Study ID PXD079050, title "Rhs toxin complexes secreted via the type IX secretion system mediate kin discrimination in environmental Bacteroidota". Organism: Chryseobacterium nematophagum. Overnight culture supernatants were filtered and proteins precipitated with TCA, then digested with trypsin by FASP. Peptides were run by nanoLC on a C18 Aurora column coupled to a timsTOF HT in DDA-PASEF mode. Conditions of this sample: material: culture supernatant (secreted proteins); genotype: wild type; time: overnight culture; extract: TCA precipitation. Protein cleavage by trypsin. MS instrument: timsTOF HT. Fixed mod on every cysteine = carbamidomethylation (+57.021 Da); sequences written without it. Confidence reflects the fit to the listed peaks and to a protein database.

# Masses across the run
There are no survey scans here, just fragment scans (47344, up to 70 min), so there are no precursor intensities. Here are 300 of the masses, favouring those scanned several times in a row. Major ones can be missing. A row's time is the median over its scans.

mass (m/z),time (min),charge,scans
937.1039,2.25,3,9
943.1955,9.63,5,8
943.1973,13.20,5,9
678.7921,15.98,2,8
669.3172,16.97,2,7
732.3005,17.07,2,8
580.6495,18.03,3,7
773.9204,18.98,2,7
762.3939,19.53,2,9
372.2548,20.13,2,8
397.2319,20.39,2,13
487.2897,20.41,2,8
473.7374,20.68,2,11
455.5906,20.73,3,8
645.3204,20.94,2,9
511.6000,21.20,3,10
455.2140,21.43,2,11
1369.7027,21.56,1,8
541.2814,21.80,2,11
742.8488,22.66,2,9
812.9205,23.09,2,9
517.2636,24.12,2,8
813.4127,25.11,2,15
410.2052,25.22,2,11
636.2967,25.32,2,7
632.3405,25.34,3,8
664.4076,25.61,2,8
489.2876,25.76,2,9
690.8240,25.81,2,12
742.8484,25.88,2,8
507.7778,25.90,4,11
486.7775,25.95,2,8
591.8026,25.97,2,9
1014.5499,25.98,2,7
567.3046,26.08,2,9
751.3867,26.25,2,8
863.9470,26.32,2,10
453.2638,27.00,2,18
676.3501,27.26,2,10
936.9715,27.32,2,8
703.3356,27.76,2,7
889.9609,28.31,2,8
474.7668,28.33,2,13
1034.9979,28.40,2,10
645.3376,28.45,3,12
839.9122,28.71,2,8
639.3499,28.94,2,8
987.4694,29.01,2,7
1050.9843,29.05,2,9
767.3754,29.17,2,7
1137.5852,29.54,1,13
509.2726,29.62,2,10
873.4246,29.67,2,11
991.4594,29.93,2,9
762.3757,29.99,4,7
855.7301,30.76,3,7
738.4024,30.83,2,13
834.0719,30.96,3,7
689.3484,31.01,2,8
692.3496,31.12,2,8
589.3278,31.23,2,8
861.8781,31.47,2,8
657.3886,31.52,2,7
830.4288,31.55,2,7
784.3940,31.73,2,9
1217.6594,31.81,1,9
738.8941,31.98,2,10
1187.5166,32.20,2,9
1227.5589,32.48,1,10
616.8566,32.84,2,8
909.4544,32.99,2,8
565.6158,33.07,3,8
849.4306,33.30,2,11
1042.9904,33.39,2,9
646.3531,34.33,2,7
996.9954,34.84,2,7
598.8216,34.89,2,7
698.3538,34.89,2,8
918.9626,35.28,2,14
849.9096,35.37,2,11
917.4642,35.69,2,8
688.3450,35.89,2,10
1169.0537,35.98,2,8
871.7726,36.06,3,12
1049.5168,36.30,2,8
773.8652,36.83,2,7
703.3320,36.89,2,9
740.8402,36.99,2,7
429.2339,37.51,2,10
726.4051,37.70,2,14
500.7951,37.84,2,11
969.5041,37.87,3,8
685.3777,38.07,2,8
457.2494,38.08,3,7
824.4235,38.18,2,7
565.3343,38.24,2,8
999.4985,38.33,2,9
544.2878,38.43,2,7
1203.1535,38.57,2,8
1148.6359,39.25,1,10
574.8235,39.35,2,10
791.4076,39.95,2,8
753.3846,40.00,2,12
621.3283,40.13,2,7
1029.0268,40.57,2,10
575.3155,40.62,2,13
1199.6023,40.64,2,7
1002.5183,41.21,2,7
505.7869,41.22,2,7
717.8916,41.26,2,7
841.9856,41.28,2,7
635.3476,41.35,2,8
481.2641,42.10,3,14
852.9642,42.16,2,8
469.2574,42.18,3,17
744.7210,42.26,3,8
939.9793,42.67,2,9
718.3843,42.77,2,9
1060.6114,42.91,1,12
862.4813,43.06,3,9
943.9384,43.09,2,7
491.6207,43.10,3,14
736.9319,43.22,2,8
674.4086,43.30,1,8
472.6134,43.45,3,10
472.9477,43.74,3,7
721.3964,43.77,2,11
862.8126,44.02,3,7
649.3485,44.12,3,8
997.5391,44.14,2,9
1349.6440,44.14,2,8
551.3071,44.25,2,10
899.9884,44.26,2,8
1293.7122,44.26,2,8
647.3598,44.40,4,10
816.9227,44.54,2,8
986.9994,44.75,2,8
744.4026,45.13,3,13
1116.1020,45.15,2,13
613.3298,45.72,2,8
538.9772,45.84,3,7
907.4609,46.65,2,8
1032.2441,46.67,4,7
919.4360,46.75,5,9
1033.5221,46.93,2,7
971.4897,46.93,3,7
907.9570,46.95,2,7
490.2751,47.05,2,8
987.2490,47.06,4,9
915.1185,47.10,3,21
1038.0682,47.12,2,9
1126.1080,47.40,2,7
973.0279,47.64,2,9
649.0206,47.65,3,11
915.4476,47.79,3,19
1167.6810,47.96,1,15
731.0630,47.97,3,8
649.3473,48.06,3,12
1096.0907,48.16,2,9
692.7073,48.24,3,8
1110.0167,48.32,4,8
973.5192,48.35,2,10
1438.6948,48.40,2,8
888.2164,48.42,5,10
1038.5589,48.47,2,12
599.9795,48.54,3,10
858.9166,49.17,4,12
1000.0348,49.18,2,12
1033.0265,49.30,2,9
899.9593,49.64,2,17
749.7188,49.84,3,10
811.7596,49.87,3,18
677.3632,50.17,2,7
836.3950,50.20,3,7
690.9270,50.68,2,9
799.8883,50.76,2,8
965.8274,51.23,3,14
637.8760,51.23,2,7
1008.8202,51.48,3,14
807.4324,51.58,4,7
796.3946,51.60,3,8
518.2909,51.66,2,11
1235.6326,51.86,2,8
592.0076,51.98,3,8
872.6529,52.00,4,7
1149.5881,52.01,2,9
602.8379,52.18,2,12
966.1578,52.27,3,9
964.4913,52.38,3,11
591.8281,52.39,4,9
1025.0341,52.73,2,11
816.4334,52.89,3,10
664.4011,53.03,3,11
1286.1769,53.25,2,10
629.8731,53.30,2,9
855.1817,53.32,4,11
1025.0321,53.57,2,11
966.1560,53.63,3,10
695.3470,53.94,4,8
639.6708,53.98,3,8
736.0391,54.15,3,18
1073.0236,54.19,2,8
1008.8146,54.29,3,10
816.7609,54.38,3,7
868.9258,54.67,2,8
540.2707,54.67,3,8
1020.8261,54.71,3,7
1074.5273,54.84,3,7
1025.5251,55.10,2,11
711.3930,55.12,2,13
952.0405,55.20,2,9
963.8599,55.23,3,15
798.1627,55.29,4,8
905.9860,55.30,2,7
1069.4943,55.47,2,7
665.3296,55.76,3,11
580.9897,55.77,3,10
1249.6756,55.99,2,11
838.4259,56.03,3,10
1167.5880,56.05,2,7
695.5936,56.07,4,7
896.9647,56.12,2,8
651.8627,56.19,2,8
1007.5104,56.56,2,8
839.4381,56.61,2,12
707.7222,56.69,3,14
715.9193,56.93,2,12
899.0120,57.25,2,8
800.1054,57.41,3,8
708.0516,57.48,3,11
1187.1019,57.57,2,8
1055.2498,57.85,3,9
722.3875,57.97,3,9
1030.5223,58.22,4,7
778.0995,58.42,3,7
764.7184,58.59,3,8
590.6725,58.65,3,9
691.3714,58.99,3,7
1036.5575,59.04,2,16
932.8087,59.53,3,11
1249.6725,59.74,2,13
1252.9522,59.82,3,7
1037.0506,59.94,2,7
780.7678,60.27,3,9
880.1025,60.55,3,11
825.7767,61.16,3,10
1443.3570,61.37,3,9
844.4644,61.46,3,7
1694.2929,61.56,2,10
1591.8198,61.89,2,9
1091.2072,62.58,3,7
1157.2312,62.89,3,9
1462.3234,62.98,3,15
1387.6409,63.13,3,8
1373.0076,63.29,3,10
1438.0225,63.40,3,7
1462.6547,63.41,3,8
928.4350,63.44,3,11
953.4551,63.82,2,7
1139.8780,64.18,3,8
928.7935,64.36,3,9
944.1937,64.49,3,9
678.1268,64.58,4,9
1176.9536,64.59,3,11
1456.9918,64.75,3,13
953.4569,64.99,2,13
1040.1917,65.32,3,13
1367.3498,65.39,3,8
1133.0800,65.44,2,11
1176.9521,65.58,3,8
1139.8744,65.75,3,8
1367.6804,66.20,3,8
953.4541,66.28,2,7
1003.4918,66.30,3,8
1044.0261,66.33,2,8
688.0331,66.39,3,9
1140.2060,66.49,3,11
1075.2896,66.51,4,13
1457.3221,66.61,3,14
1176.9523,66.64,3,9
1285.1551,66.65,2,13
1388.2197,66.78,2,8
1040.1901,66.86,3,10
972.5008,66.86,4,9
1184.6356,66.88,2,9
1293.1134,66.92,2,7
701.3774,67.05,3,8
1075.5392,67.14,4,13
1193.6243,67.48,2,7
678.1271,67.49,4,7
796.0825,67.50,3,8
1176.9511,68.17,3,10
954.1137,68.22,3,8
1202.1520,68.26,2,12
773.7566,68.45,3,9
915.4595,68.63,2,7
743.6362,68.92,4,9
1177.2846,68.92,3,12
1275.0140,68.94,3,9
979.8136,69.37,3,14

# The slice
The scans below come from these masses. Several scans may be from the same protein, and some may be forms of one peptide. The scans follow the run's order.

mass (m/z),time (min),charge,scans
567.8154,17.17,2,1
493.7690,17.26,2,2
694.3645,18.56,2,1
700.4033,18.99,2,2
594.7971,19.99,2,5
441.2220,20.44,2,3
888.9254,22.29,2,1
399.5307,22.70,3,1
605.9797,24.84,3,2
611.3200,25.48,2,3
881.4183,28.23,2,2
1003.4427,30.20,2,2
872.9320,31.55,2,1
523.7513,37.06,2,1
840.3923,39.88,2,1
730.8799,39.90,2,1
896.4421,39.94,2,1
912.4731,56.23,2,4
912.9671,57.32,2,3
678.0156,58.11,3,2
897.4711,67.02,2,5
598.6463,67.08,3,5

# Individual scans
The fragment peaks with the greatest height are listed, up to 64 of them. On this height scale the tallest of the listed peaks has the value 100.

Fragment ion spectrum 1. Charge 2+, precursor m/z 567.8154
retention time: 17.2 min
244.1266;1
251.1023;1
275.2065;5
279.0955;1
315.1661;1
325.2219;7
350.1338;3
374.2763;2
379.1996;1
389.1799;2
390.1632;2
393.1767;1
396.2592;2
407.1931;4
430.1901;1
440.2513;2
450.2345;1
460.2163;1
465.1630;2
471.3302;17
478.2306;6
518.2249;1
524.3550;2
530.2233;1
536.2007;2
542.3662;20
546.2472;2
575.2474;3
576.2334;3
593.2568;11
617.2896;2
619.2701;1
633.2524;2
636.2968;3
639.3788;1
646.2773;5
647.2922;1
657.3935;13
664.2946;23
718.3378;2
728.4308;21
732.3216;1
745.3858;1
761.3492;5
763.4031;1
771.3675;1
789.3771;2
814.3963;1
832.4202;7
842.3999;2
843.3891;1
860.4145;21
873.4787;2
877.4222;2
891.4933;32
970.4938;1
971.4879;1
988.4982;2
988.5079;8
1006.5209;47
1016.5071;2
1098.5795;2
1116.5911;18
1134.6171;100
Annotated peaks: 275.2065 [y2 +KK]; 374.2763 [y3 +V]; 471.3302 [y4 +P]; 542.3662 [y5 +A]; 657.3935 [y6 +D]; 728.4308 [y7 +A]; 891.4933 [y8 +Y]; 1006.5209 [y9 +D]; 244.1266 [b2 +KD]; 407.1931 [b3 +Y]; 478.2306 [b4 +A]; 593.2568 [b5 +D]; 664.2946 [b6 +A]; 761.3492 [b7 +P]; 860.4145 [b8 +V]; 988.5079 [b9 +K]; 639.3788 [y6-H2O]; 873.4787 [y8-H2O]; 389.1799 [b3-H2O]; 390.1632 [b3-NH3]; 460.2163 [b4-H2O]; 575.2474 [b5-H2O]; 576.2334 [b5-NH3]; 646.2773 [b6-H2O]; 842.3999 [b8-H2O]; 843.3891 [b8-NH3]; 970.4938 [b9-H2O]; 971.4879 [b9-NH3]; 379.1996 [a3]; 450.2345 [a4]; 636.2968 [a6]; 832.4202 [a8]; 1134.6171 [precursor]; 251.1023 [int(DY-CO)]; 279.0955 [int(DY)]; 325.2219 [int(PVK)]; 350.1338 [int(DYA)]; 396.2592 [int(APVK)]; 465.1630 [int(DYAD)]
First choice: KDYADAPVKK (prob. 0.99)

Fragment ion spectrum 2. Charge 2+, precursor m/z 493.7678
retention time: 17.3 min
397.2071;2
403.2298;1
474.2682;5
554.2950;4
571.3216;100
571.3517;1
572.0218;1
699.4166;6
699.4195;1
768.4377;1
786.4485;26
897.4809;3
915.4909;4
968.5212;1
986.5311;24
Annotated peaks: 403.2298 [y3 +LDR]; 474.2682 [y4 +A]; 571.3216 [y5 +P]; 699.4166 [y6 +K]; 786.4485 [y7 +S]; 915.4909 [y8 +E]; 554.2950 [y5-NH3]; 768.4377 [y7-H2O]; 897.4809 [y8-H2O]; 986.5311 [precursor]; 397.2071 [int(PALD)]
First choice: AESKPALDR (prob. 0.99)

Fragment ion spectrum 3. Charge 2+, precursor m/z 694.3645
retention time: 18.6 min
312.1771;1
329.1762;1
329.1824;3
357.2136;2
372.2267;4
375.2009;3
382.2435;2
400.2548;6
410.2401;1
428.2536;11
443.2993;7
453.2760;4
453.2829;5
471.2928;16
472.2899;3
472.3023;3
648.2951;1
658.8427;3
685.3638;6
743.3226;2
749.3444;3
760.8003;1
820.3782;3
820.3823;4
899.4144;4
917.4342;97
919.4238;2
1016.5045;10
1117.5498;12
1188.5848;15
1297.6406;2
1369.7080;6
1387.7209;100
Annotated peaks: 375.2009 [y3 +AER]; 648.2951 [y6 +ASD]; 749.3444 [y7 +T]; 820.3782 [y8 +A]; 917.4342 [y9 +P]; 1016.5045 [y10 +V]; 1117.5498 [y11 +T]; 1188.5848 [y12 +A]; 658.8427 [y13++ +K]; 372.2267 [b4]; 471.2928 [b5 +V]; 899.4144 [y9-H2O]; 453.2829 [b5-H2O]; 443.2993 [a5]; 685.3638 [precursor-H2O++]; 1387.7209 [precursor]; 400.2548 [int(KATV)]
First choice: AKATVPATASDAER (prob. 0.99)

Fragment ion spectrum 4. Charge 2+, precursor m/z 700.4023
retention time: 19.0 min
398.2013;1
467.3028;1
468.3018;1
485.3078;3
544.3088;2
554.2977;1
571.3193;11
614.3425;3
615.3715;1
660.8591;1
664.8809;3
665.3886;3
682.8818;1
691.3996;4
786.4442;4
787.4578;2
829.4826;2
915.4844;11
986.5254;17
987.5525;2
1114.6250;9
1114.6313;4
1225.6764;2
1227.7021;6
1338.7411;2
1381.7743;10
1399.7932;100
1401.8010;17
Relative to scan 2, this peptide measures about 413.27 Da heavier. Recurring here: scan 2's y5, y7 and y8.
Annotated peaks: 571.3193 [y5]; 786.4442 [y7 +SK]; 915.4844 [y8 +E]; 986.5254 [y9 +A]; 1114.6250 [y10 +K]; 1227.7021 [y11 +I]; 664.8809 [y12++ +T]; 485.3078 [b5]; 614.3425 [b6 +E]; 829.4826 [b8 +SK]; 1225.6764 [b12]; 554.2977 [y5-NH3]; 467.3028 [b5-H2O]; 691.3996 [precursor-H2O++]; 1399.7932 [precursor]; 665.3886 [y12++ iso1]
First choice: ATIKAESKPALDR (prob. 0.99)

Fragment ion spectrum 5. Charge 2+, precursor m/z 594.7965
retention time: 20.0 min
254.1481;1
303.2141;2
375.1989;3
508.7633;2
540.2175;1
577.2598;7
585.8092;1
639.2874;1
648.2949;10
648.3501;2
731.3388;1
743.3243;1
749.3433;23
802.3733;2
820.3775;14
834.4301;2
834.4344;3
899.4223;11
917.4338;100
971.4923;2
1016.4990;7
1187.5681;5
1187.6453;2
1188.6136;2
Relative to scan 3, the neutral mass is about 199.14 Da lighter. Recurring here: that scan's y3, y6, y7, y8, y9 and y10.
Annotated peaks: 375.1989 [y3 +AER]; 577.2598 [y5 +SD]; 648.2949 [y6 +A]; 749.3433 [y7 +T]; 820.3775 [y8 +A]; 917.4338 [y9 +P]; 1016.4990 [y10 +V]; 731.3388 [y7-H2O]; 802.3733 [y8-H2O]; 899.4223 [y9-H2O]; 254.1481 [b3-H2O]
First choice: ATVPATASDAER (prob. 0.99)

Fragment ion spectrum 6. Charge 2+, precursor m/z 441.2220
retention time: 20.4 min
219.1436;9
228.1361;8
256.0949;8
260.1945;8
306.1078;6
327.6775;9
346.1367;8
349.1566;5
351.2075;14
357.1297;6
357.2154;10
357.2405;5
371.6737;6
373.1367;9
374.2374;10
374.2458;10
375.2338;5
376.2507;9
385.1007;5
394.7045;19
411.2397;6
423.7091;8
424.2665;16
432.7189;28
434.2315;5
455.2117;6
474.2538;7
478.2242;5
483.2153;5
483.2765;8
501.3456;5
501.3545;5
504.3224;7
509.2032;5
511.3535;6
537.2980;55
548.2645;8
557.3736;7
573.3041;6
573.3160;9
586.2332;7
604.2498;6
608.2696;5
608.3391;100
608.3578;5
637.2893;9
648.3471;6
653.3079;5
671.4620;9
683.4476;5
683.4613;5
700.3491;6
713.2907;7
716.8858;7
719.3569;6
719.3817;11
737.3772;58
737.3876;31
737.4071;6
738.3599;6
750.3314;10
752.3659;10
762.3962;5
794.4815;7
Annotated peaks: 260.1945 [y2 +LK]; 374.2374 [y3 +N]; 537.2980 [y4 +Y]; 608.3391 [y5 +A]; 737.3876 [y6 +E]; 357.2154 [y3-NH3]; 719.3817 [y6-H2O]; 256.0949 [b3-H2O]
First choice: GSEAYNLK (prob. 0.99)

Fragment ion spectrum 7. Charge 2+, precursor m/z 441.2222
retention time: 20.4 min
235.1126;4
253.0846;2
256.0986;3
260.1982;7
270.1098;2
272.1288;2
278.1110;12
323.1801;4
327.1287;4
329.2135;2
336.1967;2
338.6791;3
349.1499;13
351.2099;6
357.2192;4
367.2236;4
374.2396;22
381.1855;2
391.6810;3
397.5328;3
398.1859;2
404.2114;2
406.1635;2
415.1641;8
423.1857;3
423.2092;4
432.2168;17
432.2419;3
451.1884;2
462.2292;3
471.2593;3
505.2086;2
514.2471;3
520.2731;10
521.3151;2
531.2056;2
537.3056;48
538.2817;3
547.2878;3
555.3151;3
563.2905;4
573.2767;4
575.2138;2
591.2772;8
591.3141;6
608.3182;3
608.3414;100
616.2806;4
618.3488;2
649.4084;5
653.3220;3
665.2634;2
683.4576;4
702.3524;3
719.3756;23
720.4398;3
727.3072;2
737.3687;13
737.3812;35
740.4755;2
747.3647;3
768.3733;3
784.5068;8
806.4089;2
Same precursor as scan 6 and at about the same time. Shared peaks include scan 6's y2, y3, y4, y5 and y6.
Annotated peaks: 260.1982 [y2 +LK]; 374.2396 [y3 +N]; 537.3056 [y4 +Y]; 608.3414 [y5 +A]; 737.3812 [y6 +E]; 357.2192 [y3-NH3]; 520.2731 [y4-NH3]; 591.3141 [y5-NH3]; 719.3756 [y6-H2O]; 806.4089 [y7-H2O]; 327.1287 [b4-H2O]; 432.2168 [precursor-H2O++]; 349.1499 [int(AYN)]
First choice: GSEAYNLK (prob. 0.99)

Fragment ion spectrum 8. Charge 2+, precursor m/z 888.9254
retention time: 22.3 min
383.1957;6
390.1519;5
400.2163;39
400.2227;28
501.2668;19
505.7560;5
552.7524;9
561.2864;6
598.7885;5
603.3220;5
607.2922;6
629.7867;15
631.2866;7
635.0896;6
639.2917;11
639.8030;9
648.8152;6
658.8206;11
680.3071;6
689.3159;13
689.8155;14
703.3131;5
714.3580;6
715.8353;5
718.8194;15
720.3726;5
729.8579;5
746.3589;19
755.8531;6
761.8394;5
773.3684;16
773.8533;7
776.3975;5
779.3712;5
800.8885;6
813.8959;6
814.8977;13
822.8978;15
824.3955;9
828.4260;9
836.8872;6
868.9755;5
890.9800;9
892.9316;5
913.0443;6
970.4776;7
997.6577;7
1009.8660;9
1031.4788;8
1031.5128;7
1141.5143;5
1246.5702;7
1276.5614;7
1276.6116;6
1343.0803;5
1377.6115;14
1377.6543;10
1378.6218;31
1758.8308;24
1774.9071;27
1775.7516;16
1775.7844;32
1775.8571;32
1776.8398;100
Annotated peaks: 400.2163 [y4]; 501.2668 [y5 +T]; 1031.4788 [y10]; 561.2864 [b5]; 746.3589 [b7 +NA]; 552.7524 [b10++ +PM[+15.9949]N]; 1276.5614 [b12 +TA]; 1377.6115 [b13 +T]; 689.3159 [b13++]; 773.3684 [b15++ +PA]; 822.8978 [b16++ +V]; 383.1957 [y4-NH3]; 629.7867 [b12-H2O++]; 680.3071 [b13-H2O++]; 813.8959 [b16-H2O++]; 1776.8398 [precursor]; 689.8155 [b13++ iso1]
First choice: RGTVM[+15.9949]NAPM[+15.9949]NTATPAVN (prob. 0.90)

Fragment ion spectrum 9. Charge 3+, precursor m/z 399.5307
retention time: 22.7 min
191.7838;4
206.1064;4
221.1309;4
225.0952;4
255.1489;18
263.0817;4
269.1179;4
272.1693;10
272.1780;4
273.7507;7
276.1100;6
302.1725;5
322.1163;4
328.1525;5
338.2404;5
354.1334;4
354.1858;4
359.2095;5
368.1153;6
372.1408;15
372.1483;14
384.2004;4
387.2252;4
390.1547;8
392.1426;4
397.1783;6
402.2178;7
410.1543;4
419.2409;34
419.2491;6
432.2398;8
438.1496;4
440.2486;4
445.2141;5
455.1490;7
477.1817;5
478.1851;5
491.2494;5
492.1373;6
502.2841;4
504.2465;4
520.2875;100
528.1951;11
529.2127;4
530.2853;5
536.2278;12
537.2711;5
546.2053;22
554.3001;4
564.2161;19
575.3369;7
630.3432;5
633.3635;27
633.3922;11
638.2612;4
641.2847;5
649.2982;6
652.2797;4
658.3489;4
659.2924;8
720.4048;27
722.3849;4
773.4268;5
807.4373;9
Annotated peaks: 272.1693 [y2 +PR]; 419.2409 [y3 +F]; 520.2875 [y4 +T]; 720.4048 [y6 +SL]; 807.4373 [y7 +S]; 390.1547 [b3 +HDH]; 477.1817 [b4 +S]; 564.2161 [b5 +S]; 255.1489 [y2-NH3]; 402.2178 [y3-NH3]; 502.2841 [y4-H2O]; 372.1408 [b3-H2O]; 546.2053 [b5-H2O]; 659.2924 [b6-H2O]; 225.0952 [a2]; 302.1725 [int(SLT)]
First choice: HDHSSLTFPR (prob. 0.99)

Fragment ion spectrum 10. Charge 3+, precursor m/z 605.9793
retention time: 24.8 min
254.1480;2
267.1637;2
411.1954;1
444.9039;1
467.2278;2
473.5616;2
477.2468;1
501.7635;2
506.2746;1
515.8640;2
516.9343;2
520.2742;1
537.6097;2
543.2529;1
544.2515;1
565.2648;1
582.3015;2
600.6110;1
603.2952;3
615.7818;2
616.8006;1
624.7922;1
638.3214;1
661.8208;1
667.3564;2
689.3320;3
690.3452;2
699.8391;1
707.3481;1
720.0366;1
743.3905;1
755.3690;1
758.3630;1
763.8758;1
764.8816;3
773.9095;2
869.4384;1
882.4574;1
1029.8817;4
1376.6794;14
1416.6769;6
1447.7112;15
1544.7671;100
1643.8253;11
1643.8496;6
Against scan 5, the neutral mass is about 627.34 Da heavier. Moved by the same mass: that scan's y7 to 1376.6794 (y12 here), y8 to 1447.7112 (y13 here), y9 to 1544.7671 (y14 here), y10 to 1643.8253 (y15 here).
Annotated peaks: 501.7635 [y8++]; 638.3214 [y11++ +ASD]; 1376.6794 [y12 +T]; 1447.7112 [y13 +A]; 1544.7671 [y14 +P]; 1643.8253 [y15 +V]; 582.3015 [y16+++ +T]; 699.8391 [b14++]; 763.8758 [y14-H2O++]; 254.1480 [b3-H2O]
First choice: ATVPATASDAERQ[+0.9840]VDRK (prob. 0.80)

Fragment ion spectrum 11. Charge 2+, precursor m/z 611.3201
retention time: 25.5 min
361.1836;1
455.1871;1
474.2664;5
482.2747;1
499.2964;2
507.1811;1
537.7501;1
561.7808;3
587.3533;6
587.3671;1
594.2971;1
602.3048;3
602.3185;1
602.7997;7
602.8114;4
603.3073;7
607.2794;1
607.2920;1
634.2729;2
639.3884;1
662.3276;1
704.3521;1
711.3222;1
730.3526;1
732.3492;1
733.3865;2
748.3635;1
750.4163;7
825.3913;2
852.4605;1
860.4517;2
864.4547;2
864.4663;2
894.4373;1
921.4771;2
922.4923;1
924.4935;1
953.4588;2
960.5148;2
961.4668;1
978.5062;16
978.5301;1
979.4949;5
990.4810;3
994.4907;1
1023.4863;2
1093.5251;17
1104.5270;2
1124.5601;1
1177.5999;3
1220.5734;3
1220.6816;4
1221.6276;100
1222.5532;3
Annotated peaks: 361.1836 [y3 +EGR]; 474.2664 [y4 +L]; 587.3533 [y5 +L]; 750.4163 [y6 +Y]; 864.4547 [y7 +N]; 921.4771 [y8 +G]; 978.5062 [y9 +G]; 1093.5251 [y10 +D]; 748.3635 [b7]; 990.4810 [b9 +LE]; 733.3865 [y6-NH3]; 961.4668 [y9-NH3]; 455.1871 [b5-NH3]; 730.3526 [b7-H2O]; 602.3048 [precursor-H2O++]; 602.7997 [precursor-NH3++]; 1221.6276 [precursor]
First choice: KDGGNYLLEGR (prob. 0.99)

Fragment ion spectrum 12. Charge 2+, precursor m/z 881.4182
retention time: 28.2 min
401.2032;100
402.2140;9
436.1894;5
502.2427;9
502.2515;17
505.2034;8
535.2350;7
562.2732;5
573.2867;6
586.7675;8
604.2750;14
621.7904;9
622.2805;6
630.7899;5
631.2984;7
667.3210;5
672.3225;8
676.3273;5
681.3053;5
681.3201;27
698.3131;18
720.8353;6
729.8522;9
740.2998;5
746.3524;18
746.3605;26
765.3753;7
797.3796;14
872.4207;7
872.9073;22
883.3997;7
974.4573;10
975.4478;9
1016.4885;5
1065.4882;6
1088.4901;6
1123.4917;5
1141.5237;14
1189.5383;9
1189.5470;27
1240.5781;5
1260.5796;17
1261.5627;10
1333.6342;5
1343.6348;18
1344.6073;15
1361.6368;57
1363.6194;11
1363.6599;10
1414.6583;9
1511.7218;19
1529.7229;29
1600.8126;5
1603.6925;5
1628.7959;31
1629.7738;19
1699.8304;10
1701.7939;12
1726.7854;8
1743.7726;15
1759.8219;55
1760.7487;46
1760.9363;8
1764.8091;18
Annotated peaks: 401.2032 [y4]; 502.2515 [y5 +T]; 573.2867 [y6 +A]; 1016.4885 [y10]; 746.3605 [b7]; 974.4573 [b9 +PM]; 1088.4901 [b10 +N]; 1189.5470 [b11 +T]; 1260.5796 [b12 +A]; 630.7899 [b12++]; 1361.6368 [b13 +T]; 681.3201 [b13++]; 729.8522 [b14++ +P]; 1529.7229 [b15 +A]; 765.3753 [b15++]; 1628.7959 [b16 +V]; 586.7675 [b11-NH3++]; 621.7904 [b12-H2O++]; 622.2805 [b12-NH3++]; 1343.6348 [b13-H2O]; 1344.6073 [b13-NH3]; 672.3225 [b13-H2O++]; 720.8353 [b14-H2O++]; 1511.7218 [b15-H2O]; 1333.6342 [a13]; 872.4207 [precursor-H2O++]; 872.9073 [precursor-NH3++]
First choice: RGTVM[+15.9949]NAPMNTATPAVN[+0.9840] (prob. 0.98)

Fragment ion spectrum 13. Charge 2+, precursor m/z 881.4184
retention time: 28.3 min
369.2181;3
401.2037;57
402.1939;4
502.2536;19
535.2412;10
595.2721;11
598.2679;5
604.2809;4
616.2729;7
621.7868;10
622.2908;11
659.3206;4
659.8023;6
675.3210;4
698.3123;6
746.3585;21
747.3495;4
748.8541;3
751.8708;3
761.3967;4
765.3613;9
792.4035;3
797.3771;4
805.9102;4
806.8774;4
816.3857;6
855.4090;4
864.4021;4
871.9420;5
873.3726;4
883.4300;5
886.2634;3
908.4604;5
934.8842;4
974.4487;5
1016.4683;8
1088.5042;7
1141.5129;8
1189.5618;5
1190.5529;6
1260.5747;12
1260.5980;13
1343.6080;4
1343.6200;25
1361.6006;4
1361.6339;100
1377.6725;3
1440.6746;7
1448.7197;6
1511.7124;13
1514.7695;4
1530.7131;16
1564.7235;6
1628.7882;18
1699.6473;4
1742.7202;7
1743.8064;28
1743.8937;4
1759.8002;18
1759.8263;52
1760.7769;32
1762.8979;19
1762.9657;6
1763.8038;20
The same precursor as scan 12 and at about the same time. The peaks in common include that scan's b11, b12, b13, b15++, b16, y4, y5 and y10.
Annotated peaks: 401.2037 [y4]; 502.2536 [y5 +T]; 1016.4683 [y10]; 675.3210 [b6]; 746.3585 [b7 +A]; 974.4487 [b9 +PM]; 1088.5042 [b10 +N]; 1189.5618 [b11 +T]; 595.2721 [b11++]; 1260.5747 [b12 +A]; 1361.6339 [b13 +T]; 765.3613 [b15++ +PA]; 1628.7882 [b16 +V]; 1530.7131 [y15-H2O]; 621.7868 [b12-H2O++]; 622.2908 [b12-NH3++]; 1343.6200 [b13-H2O]; 1440.6746 [b14-H2O]; 1511.7124 [b15-H2O]; 616.2729 [int(PMNTAT)]
First choice: RGTVM[+15.9949]NAPMNTATPAVN[+0.9840] (prob. 0.99)

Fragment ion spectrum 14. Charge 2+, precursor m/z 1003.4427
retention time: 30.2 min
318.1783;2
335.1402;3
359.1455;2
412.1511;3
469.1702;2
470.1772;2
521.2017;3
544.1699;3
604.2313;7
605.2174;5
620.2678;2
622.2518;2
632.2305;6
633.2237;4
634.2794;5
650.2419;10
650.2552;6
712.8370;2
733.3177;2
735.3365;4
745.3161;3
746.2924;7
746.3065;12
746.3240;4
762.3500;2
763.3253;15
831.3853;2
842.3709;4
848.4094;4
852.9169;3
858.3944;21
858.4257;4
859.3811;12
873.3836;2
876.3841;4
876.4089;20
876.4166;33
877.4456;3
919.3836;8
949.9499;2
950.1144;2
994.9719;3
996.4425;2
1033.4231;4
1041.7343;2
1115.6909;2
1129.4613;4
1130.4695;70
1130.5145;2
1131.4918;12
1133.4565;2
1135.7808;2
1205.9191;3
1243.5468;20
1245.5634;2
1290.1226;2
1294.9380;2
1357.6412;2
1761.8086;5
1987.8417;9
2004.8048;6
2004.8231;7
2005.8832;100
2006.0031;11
Annotated peaks: 318.1783 [y3 +NGK]; 733.3177 [y7]; 919.3836 [y9 +GE]; 1033.4231 [y10 +N]; 1130.4695 [y11 +P]; 1243.5468 [y12 +I]; 1761.8086 [y17]; 650.2419 [b6]; 763.3253 [b7 +I]; 876.4089 [b8 +I]; 412.1511 [b4-H2O]; 469.1702 [b5-H2O]; 632.2305 [b6-H2O]; 633.2237 [b6-NH3]; 745.3161 [b7-H2O]; 746.2924 [b7-NH3]; 858.3944 [b8-H2O]; 859.3811 [b8-NH3]; 622.2518 [a6]; 735.3365 [a7]; 2005.8832 [precursor]
First choice: EDANGYIIPNGENGDENGK (prob. 0.90)

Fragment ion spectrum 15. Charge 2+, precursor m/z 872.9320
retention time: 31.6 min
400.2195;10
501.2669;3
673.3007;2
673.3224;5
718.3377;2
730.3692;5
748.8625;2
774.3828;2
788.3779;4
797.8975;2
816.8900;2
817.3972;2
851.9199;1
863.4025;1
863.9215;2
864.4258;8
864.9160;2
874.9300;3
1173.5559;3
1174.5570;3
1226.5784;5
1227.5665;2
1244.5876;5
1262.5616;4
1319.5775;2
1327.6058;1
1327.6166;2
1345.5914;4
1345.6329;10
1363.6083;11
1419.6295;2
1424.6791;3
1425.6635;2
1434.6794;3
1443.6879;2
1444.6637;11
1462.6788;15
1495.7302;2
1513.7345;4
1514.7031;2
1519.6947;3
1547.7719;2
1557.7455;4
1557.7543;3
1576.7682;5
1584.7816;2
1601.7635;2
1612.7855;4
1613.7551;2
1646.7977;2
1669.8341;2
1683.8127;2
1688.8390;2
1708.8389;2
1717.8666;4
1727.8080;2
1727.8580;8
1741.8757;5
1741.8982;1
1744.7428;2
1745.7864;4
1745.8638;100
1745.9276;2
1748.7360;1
Compared with scan 8, this peptide measures about 31.99 Da lighter. Recurring here: that scan's y4 and y5. Moved by the same mass, divided by the ion's charge: scan 8's b12 to 1244.5876, b13 to 1345.6329, b13++ to 673.3224.
Annotated peaks: 400.2195 [y4]; 501.2669 [y5 +T]; 730.3692 [b7]; 1173.5559 [b11]; 1244.5876 [b12 +A]; 1345.6329 [b13 +T]; 673.3224 [b13++]; 1513.7345 [b15 +PA]; 1612.7855 [b16 +V]; 1514.7031 [y15-NH3]; 1226.5784 [b12-H2O]; 1227.5665 [b12-NH3]; 1327.6166 [b13-H2O]; 1424.6791 [b14-H2O]; 1425.6635 [b14-NH3]; 1495.7302 [b15-H2O]; 748.8625 [b15-NH3++]; 797.8975 [b16-H2O++]; 863.9215 [precursor-H2O++]; 864.4258 [precursor-NH3++]; 1174.5570 [b11 iso1]
First choice: RGTVMNAPMNTATPAVN (prob. 0.90)

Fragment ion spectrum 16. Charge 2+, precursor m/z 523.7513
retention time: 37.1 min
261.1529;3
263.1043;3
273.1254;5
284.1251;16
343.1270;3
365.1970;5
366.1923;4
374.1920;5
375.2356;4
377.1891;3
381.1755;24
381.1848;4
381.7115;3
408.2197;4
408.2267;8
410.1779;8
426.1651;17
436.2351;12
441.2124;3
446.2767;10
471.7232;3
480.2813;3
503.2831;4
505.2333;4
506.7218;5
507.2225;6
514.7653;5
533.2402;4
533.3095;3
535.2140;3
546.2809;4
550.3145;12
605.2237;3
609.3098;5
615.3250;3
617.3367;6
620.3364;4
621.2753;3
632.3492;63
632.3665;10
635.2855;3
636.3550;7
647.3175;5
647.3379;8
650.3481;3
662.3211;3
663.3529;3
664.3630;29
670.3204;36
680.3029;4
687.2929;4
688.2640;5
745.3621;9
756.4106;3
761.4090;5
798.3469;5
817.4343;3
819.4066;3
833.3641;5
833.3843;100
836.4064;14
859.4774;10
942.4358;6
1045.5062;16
Annotated peaks: 261.1529 [y2 +NK]; 408.2267 [y3 +F]; 670.3204 [y5 +FD]; 833.3843 [y6 +Y]; 377.1891 [b3 +NVY]; 505.2333 [y4-H2O]; 507.2225 [b4-NH3]; 621.2753 [b5-H2O]; 426.1651 [int(YFD)]
First choice: NVYFDFNK (prob. 0.85)

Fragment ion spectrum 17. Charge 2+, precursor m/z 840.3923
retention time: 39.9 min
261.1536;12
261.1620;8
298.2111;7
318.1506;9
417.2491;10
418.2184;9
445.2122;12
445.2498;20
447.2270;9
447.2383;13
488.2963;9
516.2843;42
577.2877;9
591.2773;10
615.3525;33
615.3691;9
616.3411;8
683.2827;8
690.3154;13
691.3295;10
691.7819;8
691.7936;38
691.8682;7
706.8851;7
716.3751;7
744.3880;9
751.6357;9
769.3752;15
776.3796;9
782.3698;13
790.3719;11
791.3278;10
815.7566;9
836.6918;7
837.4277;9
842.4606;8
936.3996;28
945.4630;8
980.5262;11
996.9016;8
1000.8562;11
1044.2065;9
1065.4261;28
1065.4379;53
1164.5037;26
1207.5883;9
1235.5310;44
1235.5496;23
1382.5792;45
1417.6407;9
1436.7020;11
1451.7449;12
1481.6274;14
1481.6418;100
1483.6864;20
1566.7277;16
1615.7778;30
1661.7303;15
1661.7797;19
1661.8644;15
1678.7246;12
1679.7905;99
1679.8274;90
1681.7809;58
Annotated peaks: 261.1536 [y2 +NK]; 447.2383 [y3 +W]; 690.3154 [y5 +NE]; 936.3996 [y7 +DM]; 1065.4261 [y8 +E]; 1164.5037 [y9 +V]; 1235.5310 [y10 +A]; 1382.5792 [y11 +M[+15.9949]]; 691.7936 [y11++]; 1481.6418 [y12 +V]; 298.2111 [b3 +VVV]; 445.2498 [b4 +M[+15.9949]]; 516.2843 [b5 +A]; 615.3525 [b6 +V]; 744.3880 [b7 +E]; 683.2827 [y11-NH3++]; 1417.6407 [y12-CH4SO]; 417.2491 [a4]; 318.1506 [int(VM[+15.9949]A)]
First choice: VVVM[+15.9949]AVEDMNEWNK (prob. 0.99)

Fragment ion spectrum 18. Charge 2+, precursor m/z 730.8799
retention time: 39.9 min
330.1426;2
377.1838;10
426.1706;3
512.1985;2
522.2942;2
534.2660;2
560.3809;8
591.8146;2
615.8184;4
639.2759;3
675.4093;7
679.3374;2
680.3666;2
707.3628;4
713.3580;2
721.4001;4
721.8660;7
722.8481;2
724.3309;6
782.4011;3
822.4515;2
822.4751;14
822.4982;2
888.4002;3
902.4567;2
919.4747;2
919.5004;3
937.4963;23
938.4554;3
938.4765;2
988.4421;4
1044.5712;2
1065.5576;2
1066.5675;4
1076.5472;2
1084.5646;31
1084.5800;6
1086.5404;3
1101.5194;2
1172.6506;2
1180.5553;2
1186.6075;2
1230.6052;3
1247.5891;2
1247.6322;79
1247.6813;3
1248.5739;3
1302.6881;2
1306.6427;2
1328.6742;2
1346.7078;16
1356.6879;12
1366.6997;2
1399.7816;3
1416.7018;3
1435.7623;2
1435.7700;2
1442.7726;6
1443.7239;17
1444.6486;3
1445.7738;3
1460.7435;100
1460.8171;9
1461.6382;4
Against scan 16, the neutral mass is about 414.26 Da heavier. The peaks in common include that scan's b3. Moved by the same mass: that scan's y2 to 675.4093 (y6 here), y3 to 822.4751 (y7 here), y5 to 1084.5646 (y9 here), y6 to 1247.6322 (y10 here).
Annotated peaks: 560.3809 [y5]; 675.4093 [y6 +N[+0.9840]]; 822.4751 [y7 +F]; 937.4963 [y8 +D]; 1084.5646 [y9 +F]; 1247.6322 [y10 +Y]; 1346.7078 [y11 +V]; 377.1838 [b3 +NVY]; 639.2759 [b5 +FD]; 919.5004 [y8-H2O]; 1066.5675 [y9-H2O]; 534.2660 [y9-NH3++]; 1230.6052 [y10-NH3]; 1328.6742 [y11-H2O]; 721.8660 [precursor-H2O++]; 1460.7435 [precursor]; 426.1706 [int(YFD)]
First choice: NVYFDFN[+0.9840]KATIK (prob. 0.95)

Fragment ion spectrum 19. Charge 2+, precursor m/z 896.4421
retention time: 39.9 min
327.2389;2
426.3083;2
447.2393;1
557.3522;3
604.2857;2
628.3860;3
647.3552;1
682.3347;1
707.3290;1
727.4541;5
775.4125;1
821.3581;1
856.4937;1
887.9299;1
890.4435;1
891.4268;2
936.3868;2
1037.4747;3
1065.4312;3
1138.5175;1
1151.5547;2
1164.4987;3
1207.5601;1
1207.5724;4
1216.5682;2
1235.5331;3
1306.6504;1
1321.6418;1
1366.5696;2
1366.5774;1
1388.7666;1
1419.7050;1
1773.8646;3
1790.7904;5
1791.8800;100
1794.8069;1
Relative to scan 17, the neutral mass is about 112.10 Da heavier. Shared peaks include that scan's y3, y7, y8, y9 and y10. Shifted by that mass: that scan's b4 to 557.3522 (b5 here), b5 to 628.3860 (b6 here), b6 to 727.4541 (b7 here), b7 to 856.4937 (b8 here).
Annotated peaks: 447.2393 [y3 +WNK]; 821.3581 [y6 +MNE]; 936.3868 [y7 +D]; 1065.4312 [y8 +E]; 1164.4987 [y9 +V]; 1235.5331 [y10 +A]; 1366.5774 [y11 +M]; 327.2389 [b3 +KVV]; 426.3083 [b4 +V]; 557.3522 [b5 +M]; 628.3860 [b6 +A]; 727.4541 [b7 +V]; 856.4937 [b8 +E]; 887.9299 [precursor-NH3++]; 1791.8800 [precursor]
First choice: KVVVMAVEDMNEWNK (prob. 0.99)

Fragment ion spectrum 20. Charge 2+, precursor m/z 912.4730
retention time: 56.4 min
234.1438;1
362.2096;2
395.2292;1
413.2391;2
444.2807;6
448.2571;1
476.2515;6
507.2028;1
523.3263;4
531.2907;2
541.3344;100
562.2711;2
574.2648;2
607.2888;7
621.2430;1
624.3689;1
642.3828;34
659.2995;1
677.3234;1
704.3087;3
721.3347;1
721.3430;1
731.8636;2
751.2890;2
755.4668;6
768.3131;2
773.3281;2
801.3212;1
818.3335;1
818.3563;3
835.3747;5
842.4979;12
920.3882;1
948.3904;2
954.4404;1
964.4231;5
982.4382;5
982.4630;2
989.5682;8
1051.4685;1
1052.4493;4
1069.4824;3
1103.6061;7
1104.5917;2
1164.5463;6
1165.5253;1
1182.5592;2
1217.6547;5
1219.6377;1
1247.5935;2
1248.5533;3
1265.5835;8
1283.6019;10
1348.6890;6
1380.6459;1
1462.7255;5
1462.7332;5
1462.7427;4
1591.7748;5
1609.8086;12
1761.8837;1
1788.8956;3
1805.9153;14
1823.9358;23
Annotated peaks: 234.1438 [y2 +SK]; 444.2807 [y4 +PL]; 541.3344 [y5 +P]; 642.3828 [y6 +T]; 755.4668 [y7 +I]; 842.4979 [y8 +S]; 989.5682 [y9 +F]; 1103.6061 [y10 +N]; 1217.6547 [y11 +N]; 1348.6890 [y12 +M]; 1462.7332 [y13 +N]; 731.8636 [y13++]; 1609.8086 [y14 +F]; 362.2096 [b3 +TLF]; 476.2515 [b4 +N]; 607.2888 [b5 +M]; 721.3347 [b6 +N]; 835.3747 [b7 +N]; 982.4382 [b8 +F]; 1069.4824 [b9 +S]; 1182.5592 [b10 +I]; 1283.6019 [b11 +T]; 1380.6459 [b12 +P]; 523.3263 [y5-H2O]; 624.3689 [y6-H2O]; 413.2391 [y8-NH3++]; 1591.7748 [y14-H2O]; 704.3087 [b6-NH3]; 818.3563 [b7-NH3]; 964.4231 [b8-H2O]; 1051.4685 [b9-H2O]; 1052.4493 [b9-NH3]; 1164.5463 [b10-H2O]; 1165.5253 [b10-NH3]; 1265.5835 [b11-H2O]; 448.2571 [a4]; 1823.9358 [precursor]; 395.2292 [int(PPLS)]; 507.2028 [int(FNMN)]
First choice: TLFNMNNFSITPPLSK (prob. 0.99)

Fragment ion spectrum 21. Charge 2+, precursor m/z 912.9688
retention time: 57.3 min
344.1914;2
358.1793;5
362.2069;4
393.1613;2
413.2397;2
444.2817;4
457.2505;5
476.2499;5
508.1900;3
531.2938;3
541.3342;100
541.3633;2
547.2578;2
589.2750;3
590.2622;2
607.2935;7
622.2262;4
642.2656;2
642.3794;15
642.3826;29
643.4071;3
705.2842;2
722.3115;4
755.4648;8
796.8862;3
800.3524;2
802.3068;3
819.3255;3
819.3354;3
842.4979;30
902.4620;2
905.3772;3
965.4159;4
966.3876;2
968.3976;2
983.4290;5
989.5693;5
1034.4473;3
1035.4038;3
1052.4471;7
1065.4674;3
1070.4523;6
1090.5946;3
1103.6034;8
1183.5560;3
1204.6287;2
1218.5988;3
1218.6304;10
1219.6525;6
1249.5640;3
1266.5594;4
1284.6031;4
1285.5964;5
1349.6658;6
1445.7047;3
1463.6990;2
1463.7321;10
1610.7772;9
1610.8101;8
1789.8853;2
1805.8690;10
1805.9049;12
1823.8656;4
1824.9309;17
Relative to scan 20, this peptide measures about 0.99 Da heavier. Shared peaks include that scan's b5, y4, y5, y6, y7, y8, y9 and y10. Shifted by that mass: that scan's b6 to 722.3115, b8 to 983.4290, b9 to 1070.4523, b10 to 1183.5560, b11 to 1284.6031.
Annotated peaks: 444.2817 [y4]; 541.3342 [y5 +P]; 642.3826 [y6 +T]; 755.4648 [y7 +I]; 842.4979 [y8 +S]; 989.5693 [y9 +F]; 1103.6034 [y10 +N]; 1218.6304 [y11 +N[+0.9840]]; 1349.6658 [y12 +M]; 1463.7321 [y13 +N]; 1610.7772 [y14 +F]; 362.2069 [b3 +TLF]; 476.2499 [b4 +N]; 607.2935 [b5 +M]; 722.3115 [b6 +N[+0.9840]]; 983.4290 [b8 +NF]; 1070.4523 [b9 +S]; 1183.5560 [b10 +I]; 1284.6031 [b11 +T]; 413.2397 [y8-NH3++]; 1445.7047 [y13-H2O]; 796.8862 [y14-H2O++]; 344.1914 [b3-H2O]; 589.2750 [b5-H2O]; 590.2622 [b5-NH3]; 705.2842 [b6-NH3]; 819.3354 [b7-NH3]; 965.4159 [b8-H2O]; 966.3876 [b8-NH3]; 1052.4471 [b9-H2O]; 1266.5594 [b11-H2O]; 1824.9309 [precursor]; 393.1613 [int(FNM)]; 1285.5964 [b11 iso1]
First choice: TLFNMN[+0.9840]NFSITPPLSK (prob. 0.99)

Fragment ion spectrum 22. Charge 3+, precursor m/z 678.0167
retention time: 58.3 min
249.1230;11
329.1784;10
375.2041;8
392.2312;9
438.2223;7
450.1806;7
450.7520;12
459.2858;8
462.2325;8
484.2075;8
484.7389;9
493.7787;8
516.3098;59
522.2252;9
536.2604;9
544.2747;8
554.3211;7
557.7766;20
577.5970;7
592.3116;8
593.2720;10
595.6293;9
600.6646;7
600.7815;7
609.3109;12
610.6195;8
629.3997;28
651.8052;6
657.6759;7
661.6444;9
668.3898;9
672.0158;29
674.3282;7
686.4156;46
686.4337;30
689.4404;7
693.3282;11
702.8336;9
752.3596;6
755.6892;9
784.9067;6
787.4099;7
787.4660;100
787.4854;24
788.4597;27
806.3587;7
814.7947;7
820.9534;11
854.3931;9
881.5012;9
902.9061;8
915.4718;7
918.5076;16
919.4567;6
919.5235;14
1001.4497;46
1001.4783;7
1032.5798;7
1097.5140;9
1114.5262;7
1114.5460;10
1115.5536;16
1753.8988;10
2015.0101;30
Annotated peaks: 459.2858 [y4]; 516.3098 [y5 +G]; 629.3997 [y6 +L]; 686.4156 [y7 +G]; 787.4660 [y8 +T]; 918.5076 [y9 +M]; 450.1806 [b4]; 854.3931 [b7 +KEF]; 1001.4497 [b8 +F]; 1114.5460 [b9 +L]; 557.7766 [b9++]; 329.1784 [y3-NH3]; 450.7520 [y9-H2O++]; 1753.8988 [y16-NH3]; 1097.5140 [b9-NH3]; 693.3282 [b12-H2O++]; 672.0158 [precursor-H2O+++]; 462.2325 [int(GKEF)]
First choice: FNMGKEFFLMTGLGLQAK (prob. 0.99)

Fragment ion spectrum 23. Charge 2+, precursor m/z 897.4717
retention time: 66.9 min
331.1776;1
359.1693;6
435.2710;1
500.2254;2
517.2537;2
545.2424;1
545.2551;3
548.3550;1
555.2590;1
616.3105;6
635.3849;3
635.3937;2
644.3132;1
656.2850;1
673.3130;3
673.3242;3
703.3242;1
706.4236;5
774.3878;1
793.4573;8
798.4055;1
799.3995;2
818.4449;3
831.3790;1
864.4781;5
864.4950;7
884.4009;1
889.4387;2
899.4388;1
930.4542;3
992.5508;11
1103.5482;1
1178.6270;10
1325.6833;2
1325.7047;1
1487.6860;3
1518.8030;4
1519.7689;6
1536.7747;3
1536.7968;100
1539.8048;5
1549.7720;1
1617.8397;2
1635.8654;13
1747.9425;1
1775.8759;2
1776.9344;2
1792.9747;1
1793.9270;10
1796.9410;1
Annotated peaks: 435.2710 [y3 +LFR]; 548.3550 [y4 +L]; 635.3849 [y5 +S]; 706.4236 [y6 +A]; 793.4573 [y7 +S]; 864.4950 [y8 +A]; 992.5508 [y9 +Q]; 1178.6270 [y10 +W]; 1325.7047 [y11 +F]; 1536.7968 [y13 +PN]; 1635.8654 [y14 +V]; 818.4449 [y14++]; 616.3105 [b6]; 930.4542 [b8 +WQ]; 1518.8030 [y13-H2O]; 1519.7689 [y13-NH3]; 1617.8397 [y14-H2O]; 1793.9270 [precursor]; 359.1693 [int(PNF)]; 545.2551 [int(PNFW)]; 673.3130 [int(PNFWQ)]
First choice: SAVPNFWQASASLLFR (prob. 0.99)

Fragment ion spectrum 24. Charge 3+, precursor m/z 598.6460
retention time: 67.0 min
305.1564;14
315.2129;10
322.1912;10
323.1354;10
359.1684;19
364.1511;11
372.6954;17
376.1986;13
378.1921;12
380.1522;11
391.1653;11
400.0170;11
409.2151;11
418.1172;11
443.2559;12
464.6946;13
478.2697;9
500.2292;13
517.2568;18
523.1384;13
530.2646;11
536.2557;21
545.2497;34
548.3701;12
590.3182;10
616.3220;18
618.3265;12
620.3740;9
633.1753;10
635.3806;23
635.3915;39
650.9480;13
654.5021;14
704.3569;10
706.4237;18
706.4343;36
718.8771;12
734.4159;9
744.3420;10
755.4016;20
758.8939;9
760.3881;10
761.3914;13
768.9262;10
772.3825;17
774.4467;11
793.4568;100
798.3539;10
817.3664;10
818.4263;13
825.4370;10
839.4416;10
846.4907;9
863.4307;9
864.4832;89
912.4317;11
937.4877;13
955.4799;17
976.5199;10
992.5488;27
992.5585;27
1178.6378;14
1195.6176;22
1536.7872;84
Same neutral mass as scan 23, in a different charge state and at about the same time. Shared peaks include scan 23's y5, y6, y7, y8, y9, y10, y13 and y14++.
Annotated peaks: 322.1912 [y2 +FR]; 635.3915 [y5 +SLL]; 706.4237 [y6 +A]; 793.4568 [y7 +S]; 864.4832 [y8 +A]; 992.5488 [y9 +Q]; 1178.6378 [y10 +W]; 1536.7872 [y13 +PNF]; 818.4263 [y14++ +V]; 305.1564 [y2-NH3]; 846.4907 [y8-H2O]; 760.3881 [y13-NH3++]; 912.4317 [b8-H2O]; 359.1684 [int(PNF)]; 545.2497 [int(PNFW)]; 744.3420 [int(PNFWQA)]
First choice: SAVPNFWQASASLLFR (prob. 0.99)

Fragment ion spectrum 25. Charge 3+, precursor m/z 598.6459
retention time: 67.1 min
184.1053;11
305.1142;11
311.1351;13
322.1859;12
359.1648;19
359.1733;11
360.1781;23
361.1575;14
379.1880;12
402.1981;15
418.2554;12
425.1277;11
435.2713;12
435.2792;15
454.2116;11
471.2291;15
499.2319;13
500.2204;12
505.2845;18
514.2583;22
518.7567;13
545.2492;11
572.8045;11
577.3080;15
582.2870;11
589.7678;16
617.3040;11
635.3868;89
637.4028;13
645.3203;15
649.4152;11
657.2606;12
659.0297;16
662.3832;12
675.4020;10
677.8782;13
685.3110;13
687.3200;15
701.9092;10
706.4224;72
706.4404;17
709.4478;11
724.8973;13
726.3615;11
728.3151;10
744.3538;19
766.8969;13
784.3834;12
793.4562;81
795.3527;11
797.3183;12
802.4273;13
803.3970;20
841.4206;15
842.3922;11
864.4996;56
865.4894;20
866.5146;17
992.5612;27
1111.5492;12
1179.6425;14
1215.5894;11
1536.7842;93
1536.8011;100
Same precursor as scan 24 and at about the same time. Shared peaks include scan 24's y2, y5, y6, y7, y8, y9 and y13.
Annotated peaks: 322.1859 [y2 +FR]; 435.2713 [y3 +L]; 635.3868 [y5 +SL]; 706.4224 [y6 +A]; 793.4562 [y7 +S]; 864.4996 [y8 +A]; 992.5612 [y9 +Q]; 1536.8011 [y13]; 784.3834 [b7-H2O]; 359.1733 [int(PNF)]; 545.2492 [int(PNFW)]
First choice: SAVPNFWQASASLLFR (prob. 0.99)

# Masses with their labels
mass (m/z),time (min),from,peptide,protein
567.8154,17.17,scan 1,KDYADAPVKK,OmpA family protein (A0A3M7LHT4)
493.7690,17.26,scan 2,AESKPALDR,OmpA family protein (A0A3M7LHT4)
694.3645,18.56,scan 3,AKATVPATASDAER,OmpA family protein (A0A3M7LHT4)
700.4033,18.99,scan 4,ATIKAESKPALDR,OmpA family protein (A0A3M7LHT4)
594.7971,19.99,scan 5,ATVPATASDAER,OmpA family protein (A0A3M7LHT4)
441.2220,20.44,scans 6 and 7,GSEAYNLK,OmpA family protein (A0A3M7LHT4)
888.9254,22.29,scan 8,RGTVM[+15.9949]NAPM[+15.9949]NTATPAVN,DUF4890 domain-containing protein (A0A3M7LFU1)
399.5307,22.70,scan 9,HDHSSLTFPR,OmpA family protein (A0A3M7LHT4)
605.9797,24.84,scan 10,ATVPATASDAERQ[+0.9840]VDRK (uncertain),"OmpA family protein (A0A3M7LHT4), if the peptide is right"
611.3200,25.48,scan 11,KDGGNYLLEGR,OmpA family protein (A0A3M7LHT4)
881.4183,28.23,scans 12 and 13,RGTVM[+15.9949]NAPMNTATPAVN[+0.9840],DUF4890 domain-containing protein (A0A3M7LFU1)
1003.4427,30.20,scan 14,EDANGYIIPNGENGDENGK,OmpA family protein (A0A3M7LHT4)
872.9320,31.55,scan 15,RGTVMNAPMNTATPAVN,DUF4890 domain-containing protein (A0A3M7LFU1)
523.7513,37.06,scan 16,NVYFDFNK,OmpA family protein (A0A3M7LHT4)
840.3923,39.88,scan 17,VVVM[+15.9949]AVEDMNEWNK,OmpA family protein (A0A3M7LHT4)
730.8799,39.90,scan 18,NVYFDFN[+0.9840]KATIK,OmpA family protein (A0A3M7LHT4)
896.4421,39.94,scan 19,KVVVMAVEDMNEWNK,OmpA family protein (A0A3M7LHT4)
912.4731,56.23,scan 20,TLFNMNNFSITPPLSK,OmpA family protein (A0A3M7LHT4)
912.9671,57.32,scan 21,TLFNMN[+0.9840]NFSITPPLSK,OmpA family protein (A0A3M7LHT4)
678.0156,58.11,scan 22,FNMGKEFFLMTGLGLQAK,OmpA family protein (A0A3M7LHT4)
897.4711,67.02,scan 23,SAVPNFWQASASLLFR,OmpA family protein (A0A3M7LHT4)
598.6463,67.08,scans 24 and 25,SAVPNFWQASASLLFR,OmpA family protein (A0A3M7LHT4)

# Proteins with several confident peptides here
- Scans 1, 2, 3, 4, 5, 6, 7, 9, 11, 14, 16, 17, 18, 19, 20, 21, 22, 23, 24 and 25: 16 peptides of OmpA family protein (D1632_04170, A0A3M7LHT4). These scans cover residues 58-73, 100-117, 142-170, 206-221, 353-373, 380-390, 395-402, 433-446, 451-465 and 469-478 of its 497 residues. Scan 10 may belong here too.